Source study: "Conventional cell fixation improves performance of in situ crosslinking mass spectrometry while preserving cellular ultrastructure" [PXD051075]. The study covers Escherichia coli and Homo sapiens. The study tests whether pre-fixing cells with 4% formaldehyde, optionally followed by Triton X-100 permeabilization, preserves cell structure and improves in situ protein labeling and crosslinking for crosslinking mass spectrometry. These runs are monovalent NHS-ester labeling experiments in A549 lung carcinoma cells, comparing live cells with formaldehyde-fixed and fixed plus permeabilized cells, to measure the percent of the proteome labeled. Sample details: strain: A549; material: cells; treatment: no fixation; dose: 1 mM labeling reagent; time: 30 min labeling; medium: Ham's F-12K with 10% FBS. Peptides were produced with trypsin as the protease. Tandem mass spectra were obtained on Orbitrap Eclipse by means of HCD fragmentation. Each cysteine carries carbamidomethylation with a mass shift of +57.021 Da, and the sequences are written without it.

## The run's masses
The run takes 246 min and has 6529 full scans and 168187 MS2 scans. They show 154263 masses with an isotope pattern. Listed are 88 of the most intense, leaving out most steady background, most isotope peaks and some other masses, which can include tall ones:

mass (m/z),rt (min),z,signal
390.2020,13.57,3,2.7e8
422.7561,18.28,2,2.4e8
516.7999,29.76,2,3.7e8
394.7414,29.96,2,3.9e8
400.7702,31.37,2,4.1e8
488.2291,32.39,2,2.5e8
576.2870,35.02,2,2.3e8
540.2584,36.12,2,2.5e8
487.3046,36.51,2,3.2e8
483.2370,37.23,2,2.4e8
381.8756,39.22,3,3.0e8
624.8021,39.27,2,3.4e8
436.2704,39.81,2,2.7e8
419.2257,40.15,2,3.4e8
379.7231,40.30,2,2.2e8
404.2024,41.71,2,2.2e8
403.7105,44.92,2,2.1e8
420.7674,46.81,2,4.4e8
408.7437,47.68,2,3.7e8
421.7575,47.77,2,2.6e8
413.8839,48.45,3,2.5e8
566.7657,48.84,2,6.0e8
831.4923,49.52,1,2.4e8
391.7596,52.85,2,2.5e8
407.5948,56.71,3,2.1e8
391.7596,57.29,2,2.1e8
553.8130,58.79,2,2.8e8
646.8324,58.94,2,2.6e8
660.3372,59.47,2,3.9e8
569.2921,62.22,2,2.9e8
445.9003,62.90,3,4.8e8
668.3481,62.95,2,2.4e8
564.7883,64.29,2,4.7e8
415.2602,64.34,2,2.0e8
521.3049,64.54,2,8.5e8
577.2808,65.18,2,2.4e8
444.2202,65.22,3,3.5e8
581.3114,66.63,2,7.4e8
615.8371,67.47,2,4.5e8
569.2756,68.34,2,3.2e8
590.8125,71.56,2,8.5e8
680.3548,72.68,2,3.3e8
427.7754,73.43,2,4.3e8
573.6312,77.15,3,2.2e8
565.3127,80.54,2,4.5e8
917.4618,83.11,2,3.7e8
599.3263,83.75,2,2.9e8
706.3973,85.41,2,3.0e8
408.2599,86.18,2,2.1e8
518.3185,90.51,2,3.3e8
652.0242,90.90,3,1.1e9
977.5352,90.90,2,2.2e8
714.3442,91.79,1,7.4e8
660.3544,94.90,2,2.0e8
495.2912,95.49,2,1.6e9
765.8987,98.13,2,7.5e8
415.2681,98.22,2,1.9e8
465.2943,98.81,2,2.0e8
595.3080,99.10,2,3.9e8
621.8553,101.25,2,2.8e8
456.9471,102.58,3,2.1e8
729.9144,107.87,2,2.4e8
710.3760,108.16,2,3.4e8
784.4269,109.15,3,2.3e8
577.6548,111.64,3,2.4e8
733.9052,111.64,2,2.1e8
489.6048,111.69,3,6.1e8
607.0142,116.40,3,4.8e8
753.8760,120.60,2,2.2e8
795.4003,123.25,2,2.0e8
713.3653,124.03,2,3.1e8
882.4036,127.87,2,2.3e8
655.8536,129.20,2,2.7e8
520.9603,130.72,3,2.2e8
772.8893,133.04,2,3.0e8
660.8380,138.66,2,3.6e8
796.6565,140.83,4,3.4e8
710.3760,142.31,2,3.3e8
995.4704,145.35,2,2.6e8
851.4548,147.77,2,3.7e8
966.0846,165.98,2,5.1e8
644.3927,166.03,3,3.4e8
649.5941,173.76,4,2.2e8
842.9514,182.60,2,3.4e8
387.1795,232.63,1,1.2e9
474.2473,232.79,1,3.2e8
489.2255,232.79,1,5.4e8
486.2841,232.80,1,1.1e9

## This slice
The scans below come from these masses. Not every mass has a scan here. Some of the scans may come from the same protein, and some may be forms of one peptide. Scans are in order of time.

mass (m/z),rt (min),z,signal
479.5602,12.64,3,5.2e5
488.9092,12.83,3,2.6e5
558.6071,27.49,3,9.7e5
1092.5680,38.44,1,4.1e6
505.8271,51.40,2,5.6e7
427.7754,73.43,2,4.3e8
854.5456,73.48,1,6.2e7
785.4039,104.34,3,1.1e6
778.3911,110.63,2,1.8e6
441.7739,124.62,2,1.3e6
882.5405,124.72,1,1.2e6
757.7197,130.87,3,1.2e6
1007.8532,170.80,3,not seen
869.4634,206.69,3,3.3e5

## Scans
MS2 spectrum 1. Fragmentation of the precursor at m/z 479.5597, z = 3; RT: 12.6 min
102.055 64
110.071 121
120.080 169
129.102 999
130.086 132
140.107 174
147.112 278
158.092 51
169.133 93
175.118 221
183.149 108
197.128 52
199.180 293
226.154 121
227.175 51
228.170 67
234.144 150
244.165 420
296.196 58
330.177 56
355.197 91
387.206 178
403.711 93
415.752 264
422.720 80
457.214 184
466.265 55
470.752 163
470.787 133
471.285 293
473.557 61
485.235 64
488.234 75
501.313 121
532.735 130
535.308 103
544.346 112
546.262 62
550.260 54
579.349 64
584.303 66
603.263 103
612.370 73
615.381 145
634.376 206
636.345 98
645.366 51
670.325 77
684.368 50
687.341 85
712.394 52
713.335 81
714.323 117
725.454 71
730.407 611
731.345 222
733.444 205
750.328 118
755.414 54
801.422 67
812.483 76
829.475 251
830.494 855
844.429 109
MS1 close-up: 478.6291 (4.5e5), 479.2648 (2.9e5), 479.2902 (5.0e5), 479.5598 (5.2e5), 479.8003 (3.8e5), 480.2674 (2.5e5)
Peptide: GRKESEFDDEPK (almost certain)
Identified fragments: 129.10 = y1-H2O, 244.17 = y2, 147.11 = y1, 120.08 = Imm-F, 130.09 = y1-NH3, 532.74 = b9++, 750.33 = y6, 603.26 = y5, 355.20 = y3-H2O, 687.34 = b6, 488.23 = y4, 102.06 = Imm-E, 473.56 = parent-H2O+++
Probable co-eluting peptide: KPVVSTISK/2 at m/z 479.80, with 226.15 = b2, 234.14 = y2, 535.31 = y5, 612.37 = b6, 634.38 = y6, 725.45 = b7, 733.44 = y7, 812.48 = b8, 830.49 = y8

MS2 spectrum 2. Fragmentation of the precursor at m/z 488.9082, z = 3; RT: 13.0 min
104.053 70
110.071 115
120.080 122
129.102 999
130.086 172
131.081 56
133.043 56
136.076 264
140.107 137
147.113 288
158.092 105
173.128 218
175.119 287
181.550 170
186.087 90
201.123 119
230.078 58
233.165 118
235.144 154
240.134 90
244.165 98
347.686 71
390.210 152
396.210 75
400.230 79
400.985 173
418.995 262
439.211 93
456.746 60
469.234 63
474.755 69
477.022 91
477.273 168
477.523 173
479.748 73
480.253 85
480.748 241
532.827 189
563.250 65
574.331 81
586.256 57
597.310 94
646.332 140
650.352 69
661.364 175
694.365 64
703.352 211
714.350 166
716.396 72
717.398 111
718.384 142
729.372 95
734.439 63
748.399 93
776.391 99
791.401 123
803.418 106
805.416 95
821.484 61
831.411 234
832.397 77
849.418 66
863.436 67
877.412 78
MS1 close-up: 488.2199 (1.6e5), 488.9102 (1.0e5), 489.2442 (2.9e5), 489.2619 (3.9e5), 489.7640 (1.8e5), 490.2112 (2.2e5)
Peptide: MKESSPSGSK[Propionyl]SQR (about even)
Identified fragments: 175.12 = y1, 661.36 = y5, 390.21 = y3, 718.38 = y6, 158.09 = y1-NH3, 805.42 = y7, 574.33 = y4, 104.05 = Imm-M, 563.25 = b5

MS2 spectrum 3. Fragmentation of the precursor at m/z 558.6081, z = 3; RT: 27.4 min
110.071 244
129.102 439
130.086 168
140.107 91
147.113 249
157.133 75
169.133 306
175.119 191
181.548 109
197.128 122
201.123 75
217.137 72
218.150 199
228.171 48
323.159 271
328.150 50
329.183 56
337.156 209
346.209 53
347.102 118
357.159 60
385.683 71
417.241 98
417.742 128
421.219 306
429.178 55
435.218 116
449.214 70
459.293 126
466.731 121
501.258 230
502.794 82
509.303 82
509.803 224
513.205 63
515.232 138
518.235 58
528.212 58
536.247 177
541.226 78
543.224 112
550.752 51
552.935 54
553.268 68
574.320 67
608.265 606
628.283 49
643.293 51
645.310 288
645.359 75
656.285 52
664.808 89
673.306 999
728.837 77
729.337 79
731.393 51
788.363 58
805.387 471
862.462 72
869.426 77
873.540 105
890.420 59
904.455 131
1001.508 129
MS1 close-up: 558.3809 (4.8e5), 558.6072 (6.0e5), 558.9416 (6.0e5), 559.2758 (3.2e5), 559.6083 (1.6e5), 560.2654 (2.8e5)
Peptide: RYESHPVCADLQAK (almost certain)
Identified fragments: 673.31 = b5, 608.27 = b10++, 805.39 = y7, 129.10 = y1-H2O, 169.13 = internal PV-CO, 421.22 = a3, 645.31 = a5, 147.11 = y1, 110.07 = Imm-H, 501.26 = y9++, 337.16 = b5++, 218.15 = y2, 536.25 = b4, 130.09 = y1-NH3, 515.23 = b8++, 904.46 = y8, 1001.51 = y9, 459.29 = y4, 197.13 = internal PV, 347.10 = internal CAD, 435.22 = b7++, 543.22 = internal PVCAD, 664.81 = b11++, 729.34 = b12++ M+1, 728.84 = b12++, 869.43 = b7, 645.36 = y6, 201.12 = y2-NH3, 385.68 = b6++, 449.21 = b3, 553.27 = parent-NH3+++ M+1, 574.32 = y5, 357.16 = internal PVC, 518.24 = b4-H2O, 788.36 = y7-NH3, 329.18 = y3-NH3, 552.94 = parent-NH3+++, 346.21 = y3, 656.29 = b5-NH3, 550.75 = b9++, 328.15 = b5-H2O++

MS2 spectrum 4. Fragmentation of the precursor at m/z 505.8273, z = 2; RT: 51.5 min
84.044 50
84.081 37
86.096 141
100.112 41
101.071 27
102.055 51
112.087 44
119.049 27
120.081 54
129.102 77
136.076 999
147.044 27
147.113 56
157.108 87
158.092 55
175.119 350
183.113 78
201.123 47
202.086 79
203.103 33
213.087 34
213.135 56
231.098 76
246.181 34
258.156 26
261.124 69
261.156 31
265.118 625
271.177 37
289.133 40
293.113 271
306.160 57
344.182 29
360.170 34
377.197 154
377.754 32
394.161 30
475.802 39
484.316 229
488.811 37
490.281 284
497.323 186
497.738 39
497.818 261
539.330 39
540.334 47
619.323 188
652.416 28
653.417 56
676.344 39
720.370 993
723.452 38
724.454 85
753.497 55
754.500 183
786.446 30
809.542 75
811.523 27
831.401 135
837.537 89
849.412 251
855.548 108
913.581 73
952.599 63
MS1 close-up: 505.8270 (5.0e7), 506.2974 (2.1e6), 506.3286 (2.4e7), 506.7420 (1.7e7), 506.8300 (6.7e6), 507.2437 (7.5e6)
Peptide: RTPALIALR (highly likely)
Identified fragments: 175.12 = y1, 86.10 = Imm-L/I, 157.11 = y1-H2O, 158.09 = y1-NH3, 753.50 = y7, 112.09 = Imm-R-NH3, 539.33 = b5, 723.45 = b7, 271.18 = y2-NH3, 652.42 = b6, 258.16 = b2
Probable co-eluting peptide: YETELAMR/2 at m/z 506.74, with 293.11 = b2, 306.16 = y2, 377.20 = y3, 394.16 = b3, 490.28 = y4, 619.32 = y5, 720.37 = y6, 849.41 = y7

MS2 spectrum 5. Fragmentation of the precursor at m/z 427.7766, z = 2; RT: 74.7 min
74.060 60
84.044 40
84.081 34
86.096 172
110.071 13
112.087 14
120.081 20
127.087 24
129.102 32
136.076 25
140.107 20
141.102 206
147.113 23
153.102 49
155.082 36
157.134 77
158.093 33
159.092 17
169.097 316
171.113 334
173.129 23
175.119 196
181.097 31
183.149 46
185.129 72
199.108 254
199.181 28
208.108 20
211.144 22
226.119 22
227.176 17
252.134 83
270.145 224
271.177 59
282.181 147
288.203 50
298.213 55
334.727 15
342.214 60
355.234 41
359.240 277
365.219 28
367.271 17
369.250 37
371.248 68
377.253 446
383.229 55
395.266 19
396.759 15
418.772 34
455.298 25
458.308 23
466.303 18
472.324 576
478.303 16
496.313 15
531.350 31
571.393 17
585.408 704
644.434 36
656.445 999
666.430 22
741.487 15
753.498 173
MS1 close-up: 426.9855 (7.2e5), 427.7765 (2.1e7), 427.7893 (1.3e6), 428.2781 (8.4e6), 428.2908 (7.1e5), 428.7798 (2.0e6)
Against scan 4, the neutral mass is about 156.10 Da lighter. The peaks in common include scan 4's y1 and y7. Moved by the same mass: scan 4's b5 to 383.23 (b4 here), b6 to 496.31 (b5 here).
Peptide: TPALIALR (almost certain)
Identified fragments: 656.45 = y6, 585.41 = y5, 472.32 = y4, 377.25 = y7++, 171.11 = a2, 169.10 = internal PA, 359.24 = y3, 199.11 = b2, 270.15 = b3, 141.10 = internal PA-CO, 175.12 = y1, 753.50 = y7, 86.10 = Imm-L/I, 282.18 = internal PAL, 252.13 = b3-H2O, 157.13 = internal AL-CO, 185.13 = internal AL, 342.21 = y3-NH3, 74.06 = a1, 271.18 = y2-NH3, 298.21 = internal ALI, 383.23 = b4, 288.20 = y2, 355.23 = a4, 369.25 = internal ALIA, 418.77 = parent-H2O++, 158.09 = y1-NH3, 181.10 = b2-H2O, 365.22 = b4-H2O, 199.18 = internal LI-CO, 455.30 = y4-NH3, 466.30 = internal PALIA, 227.18 = internal LI, 478.30 = b5-H2O, 496.31 = b5, 112.09 = Imm-R-NH3
Probable co-eluting peptide: LPLATIVK/2 at m/z 427.79, with 147.11 = y1, 211.14 = b2, 395.27 = b4, 531.35 = y5, 644.43 = y6, 741.49 = y7

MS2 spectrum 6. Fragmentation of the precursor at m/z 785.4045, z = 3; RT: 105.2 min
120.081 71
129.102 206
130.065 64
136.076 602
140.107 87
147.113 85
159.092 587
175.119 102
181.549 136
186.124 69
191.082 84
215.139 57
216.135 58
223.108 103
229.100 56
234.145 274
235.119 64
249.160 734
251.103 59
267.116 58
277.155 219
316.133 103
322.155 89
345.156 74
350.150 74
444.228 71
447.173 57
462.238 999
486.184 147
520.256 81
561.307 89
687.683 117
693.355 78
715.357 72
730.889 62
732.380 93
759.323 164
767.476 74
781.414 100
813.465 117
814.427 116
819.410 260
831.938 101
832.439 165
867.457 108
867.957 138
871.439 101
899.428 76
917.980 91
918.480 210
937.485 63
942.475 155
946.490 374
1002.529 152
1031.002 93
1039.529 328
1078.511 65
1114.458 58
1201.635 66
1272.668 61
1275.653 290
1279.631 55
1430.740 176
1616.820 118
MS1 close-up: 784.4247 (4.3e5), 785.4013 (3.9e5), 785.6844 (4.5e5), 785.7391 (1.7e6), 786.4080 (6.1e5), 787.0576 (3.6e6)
Peptide: IYWGTATTGKPHVAYFVPMSK (almost certain)
Identified fragments: 462.24 = y4, 249.16 = a2, 136.08 = Imm-Y, 159.09 = Imm-W, 946.49 = y18++, 1039.53 = y19++, 1275.65 = y11, 234.15 = y2, 277.16 = b2, 129.10 = y1-H2O, 832.44 = y15++ M+1, 942.48 = y8, 867.96 = y16++ M+1, 867.46 = y16++, 316.13 = internal PMS, 223.11 = y4-NH3++, 831.94 = y15++, 871.44 = y7, 781.41 = y14++, 917.98 = y17++, 561.31 = y5, 322.16 = internal YW-CO, 147.11 = y1, 520.26 = b4, 693.36 = y19+++, 350.15 = internal YW, 345.16 = internal WGT, 715.36 = internal PHVAYF, 120.08 = Imm-F, 444.23 = y4-H2O, 186.12 = internal GK, 235.12 = internal PH, 937.49 = y18-H2O++, 730.89 = y13++, 216.14 = y2-H2O, 229.10 = internal PM

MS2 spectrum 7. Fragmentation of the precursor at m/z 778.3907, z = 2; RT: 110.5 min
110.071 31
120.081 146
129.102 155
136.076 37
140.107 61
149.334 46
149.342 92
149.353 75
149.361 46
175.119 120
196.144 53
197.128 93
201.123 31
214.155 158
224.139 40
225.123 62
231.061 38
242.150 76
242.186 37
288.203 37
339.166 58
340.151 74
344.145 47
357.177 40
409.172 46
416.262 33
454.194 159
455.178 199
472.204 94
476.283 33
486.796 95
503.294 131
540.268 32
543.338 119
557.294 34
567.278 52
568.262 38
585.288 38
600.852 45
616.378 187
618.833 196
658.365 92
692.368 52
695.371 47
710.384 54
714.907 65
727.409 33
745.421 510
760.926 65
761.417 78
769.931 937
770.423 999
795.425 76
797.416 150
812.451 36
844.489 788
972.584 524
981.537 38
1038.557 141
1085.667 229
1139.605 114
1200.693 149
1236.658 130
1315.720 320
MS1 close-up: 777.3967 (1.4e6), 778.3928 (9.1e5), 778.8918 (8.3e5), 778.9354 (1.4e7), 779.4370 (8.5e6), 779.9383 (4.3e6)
Peptide: GDFPTGK[Propionyl]SSFSITR (about even)
Identified fragments: 618.83 = y11++, 797.42 = y7, 120.08 = Imm-F, 1038.56 = y9, 1236.66 = y11, 175.12 = y1, 1139.61 = y10, 710.38 = y6, 692.37 = y12++, 981.54 = y8, 476.28 = y4

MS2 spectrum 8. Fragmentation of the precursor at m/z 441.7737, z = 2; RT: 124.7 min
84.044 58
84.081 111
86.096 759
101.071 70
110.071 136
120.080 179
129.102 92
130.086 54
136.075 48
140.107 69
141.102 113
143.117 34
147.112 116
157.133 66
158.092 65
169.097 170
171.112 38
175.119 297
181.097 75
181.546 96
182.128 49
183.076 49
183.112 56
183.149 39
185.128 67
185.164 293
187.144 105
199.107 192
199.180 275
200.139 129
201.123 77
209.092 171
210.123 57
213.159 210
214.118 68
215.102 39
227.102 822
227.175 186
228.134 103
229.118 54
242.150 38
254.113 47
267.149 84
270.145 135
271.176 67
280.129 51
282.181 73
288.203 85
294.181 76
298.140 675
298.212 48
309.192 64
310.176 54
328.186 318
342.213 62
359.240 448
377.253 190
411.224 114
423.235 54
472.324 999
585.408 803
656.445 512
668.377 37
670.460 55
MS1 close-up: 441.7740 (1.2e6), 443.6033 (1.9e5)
Against scan 5, the neutral mass is about 27.99 Da heavier. Shared peaks include scan 5's y1, y2, y3, y4, y5, y6 and y7++. Shifted by that mass: scan 5's b2 to 227.10, b3 to 298.14, b4 to 411.22.
Peptide: [Formyl]-TPALIALR (highly likely)
Identified fragments: 472.32 = y4, 227.10 = b2, 585.41 = y5, 86.10 = Imm-L/I, 298.14 = b3, 656.45 = y6, 359.24 = y3, 175.12 = y1, 199.18 = internal LI-CO, 199.11 = a2, 377.25 = y7++, 227.18 = internal LI, 209.09 = b2-H2O, 169.10 = internal PA, 270.15 = a3, 411.22 = b4, 141.10 = internal PA-CO, 288.20 = y2, 282.18 = internal PAL, 185.13 = internal AL, 271.18 = y2-NH3, 157.13 = internal AL-CO, 158.09 = y1-NH3, 342.21 = y3-NH3, 280.13 = b3-H2O, 298.21 = internal ALI

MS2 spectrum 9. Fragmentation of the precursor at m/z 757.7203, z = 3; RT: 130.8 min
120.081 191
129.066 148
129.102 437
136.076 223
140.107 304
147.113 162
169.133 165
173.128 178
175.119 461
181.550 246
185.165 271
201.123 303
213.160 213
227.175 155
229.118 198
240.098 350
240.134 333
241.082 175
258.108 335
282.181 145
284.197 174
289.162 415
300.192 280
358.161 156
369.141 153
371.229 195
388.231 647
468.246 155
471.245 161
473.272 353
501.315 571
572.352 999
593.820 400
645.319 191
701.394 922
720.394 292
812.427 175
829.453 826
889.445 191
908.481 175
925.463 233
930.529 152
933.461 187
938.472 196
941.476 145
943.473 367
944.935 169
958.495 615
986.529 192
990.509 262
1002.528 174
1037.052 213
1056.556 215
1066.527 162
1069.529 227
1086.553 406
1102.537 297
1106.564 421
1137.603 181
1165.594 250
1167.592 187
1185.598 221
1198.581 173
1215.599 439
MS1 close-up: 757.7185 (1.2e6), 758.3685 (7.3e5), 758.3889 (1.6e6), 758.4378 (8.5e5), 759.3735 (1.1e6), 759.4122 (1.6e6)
Peptide: EKIDLENTLEQEQEALVNR (almost certain)
Identified fragments: 572.35 = y5, 701.39 = y6, 829.45 = y7, 388.23 = y3, 958.50 = y8, 501.32 = y4, 175.12 = y1, 1215.60 = y10, 289.16 = y2, 1086.55 = y9, 943.47 = b8, 240.10 = internal EQ-H2O, 258.11 = internal EQ, 240.13 = b2-H2O, 201.12 = internal ID-CO, 185.17 = internal LV-CO, 925.46 = b8-H2O, 1069.53 = y9-NH3, 1185.60 = b10, 1056.56 = b9, 213.16 = internal LV, 229.12 = internal ID, 371.23 = b3, 933.46 = b16-H2O++, 1167.59 = b10-H2O, 812.43 = y7-NH3, 284.20 = internal ALV, 1198.58 = y10-NH3, 471.25 = internal IDLE, 358.16 = internal DLE, 468.25 = b4-H2O, 941.48 = y8-NH3

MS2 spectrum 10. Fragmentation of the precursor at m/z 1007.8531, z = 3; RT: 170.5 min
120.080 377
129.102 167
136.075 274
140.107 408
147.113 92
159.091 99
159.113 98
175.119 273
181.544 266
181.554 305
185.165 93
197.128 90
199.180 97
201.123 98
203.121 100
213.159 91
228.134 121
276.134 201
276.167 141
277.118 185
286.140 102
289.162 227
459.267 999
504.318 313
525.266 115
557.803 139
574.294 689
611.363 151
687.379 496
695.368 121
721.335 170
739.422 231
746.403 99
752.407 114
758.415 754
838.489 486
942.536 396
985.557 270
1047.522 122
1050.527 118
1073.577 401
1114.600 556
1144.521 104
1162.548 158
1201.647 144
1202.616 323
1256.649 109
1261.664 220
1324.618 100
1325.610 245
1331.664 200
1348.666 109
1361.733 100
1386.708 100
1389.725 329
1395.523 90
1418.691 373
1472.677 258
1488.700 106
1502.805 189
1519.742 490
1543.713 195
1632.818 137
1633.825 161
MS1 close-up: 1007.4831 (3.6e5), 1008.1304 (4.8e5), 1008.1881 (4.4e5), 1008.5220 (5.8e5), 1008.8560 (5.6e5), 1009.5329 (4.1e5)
Peptide: IRQNVQVFEFQLTSEEMK[Propionyl]AIDGLNR (highly likely)
Identified fragments: 459.27 = y4, 758.42 = y7, 574.29 = y5, 1114.60 = b9, 687.38 = y6, 1519.74 = y13, 838.49 = b7, 1073.58 = y9, 942.54 = y8, 120.08 = Imm-F, 1418.69 = y12, 1389.73 = b11, 1202.62 = y10, 175.12 = y1, 985.56 = b8, 739.42 = b6, 289.16 = y2, 1261.66 = b10, 276.13 = internal FQ, 1331.66 = y11, 1502.81 = b12, 277.12 = internal FE, 1633.83 = y14 M+1, 611.36 = b5, 557.80 = b9++, 1632.82 = y14, 228.13 = internal VQ, 695.37 = b11++, 286.14 = internal IDG, 1361.73 = a11

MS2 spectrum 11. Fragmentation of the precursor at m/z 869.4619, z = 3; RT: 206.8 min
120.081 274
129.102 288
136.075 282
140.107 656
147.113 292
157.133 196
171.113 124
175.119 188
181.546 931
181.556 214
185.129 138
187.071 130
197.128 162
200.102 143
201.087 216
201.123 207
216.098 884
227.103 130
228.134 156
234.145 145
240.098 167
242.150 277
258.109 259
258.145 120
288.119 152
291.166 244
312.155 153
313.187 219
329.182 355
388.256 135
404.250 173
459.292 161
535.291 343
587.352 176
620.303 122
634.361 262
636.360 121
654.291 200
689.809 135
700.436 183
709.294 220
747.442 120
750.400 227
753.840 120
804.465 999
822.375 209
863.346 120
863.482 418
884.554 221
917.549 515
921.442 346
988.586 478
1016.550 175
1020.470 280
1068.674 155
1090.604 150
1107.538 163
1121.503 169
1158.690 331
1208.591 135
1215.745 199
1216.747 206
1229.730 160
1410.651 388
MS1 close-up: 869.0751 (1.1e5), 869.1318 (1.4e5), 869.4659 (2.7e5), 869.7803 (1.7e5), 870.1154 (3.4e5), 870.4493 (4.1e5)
Peptide: AEQEEEFISNTLFK[Propionyl]K[Propionyl]IQALQK (about even)
Identified fragments: 147.11 = y1, 129.10 = y1-H2O, 120.08 = Imm-F, 884.55 = y7, 201.09 = b2, 1216.75 = y9 M+1, 1215.75 = y9, 700.44 = y6, 587.35 = y5, 459.29 = y4, 1068.67 = y8, 388.26 = y3, 863.35 = b7, 258.15 = y2-NH3

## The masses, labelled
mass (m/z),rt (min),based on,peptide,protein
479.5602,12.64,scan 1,GRKESEFDDEPK,THRAP3
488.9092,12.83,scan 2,MKESSPSGSK[Propionyl]SQR (only a guess),"CHCHD3, if the peptide is right"
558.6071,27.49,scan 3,RYESHPVCADLQAK,CHCHD3
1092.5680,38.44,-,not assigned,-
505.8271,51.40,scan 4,RTPALIALR,AKR1C1 (or a close relative)
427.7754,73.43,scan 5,TPALIALR,AKR1C1 (or a close relative)
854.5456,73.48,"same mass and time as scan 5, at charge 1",TPALIALR,AKR1C1 (or a close relative)
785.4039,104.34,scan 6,IYWGTATTGKPHVAYFVPMSK,YARS1
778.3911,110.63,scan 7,GDFPTGK[Propionyl]SSFSITR (only a guess),"THRAP3, if the peptide is right"
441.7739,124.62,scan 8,[Formyl]-TPALIALR,AKR1C1 (or a close relative)
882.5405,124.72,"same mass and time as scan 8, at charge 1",[Formyl]-TPALIALR,AKR1C1 (or a close relative)
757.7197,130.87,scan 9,EKIDLENTLEQEQEALVNR,CCDC6
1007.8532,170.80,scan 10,IRQNVQVFEFQLTSEEMK[Propionyl]AIDGLNR,AKR1C1 (or a close relative)
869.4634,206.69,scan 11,AEQEEEFISNTLFK[Propionyl]K[Propionyl]IQALQK (only a guess),"CCDC6, if the peptide is right"

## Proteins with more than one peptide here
- Scans 4, 5, 8 and 10: 3 peptides of Aldo-keto reductase family 1 member C1 (AKR1C1, Q04828). These scans cover residues 250-258 and 277-301 of its 323 residues. Each could also come from a close relative.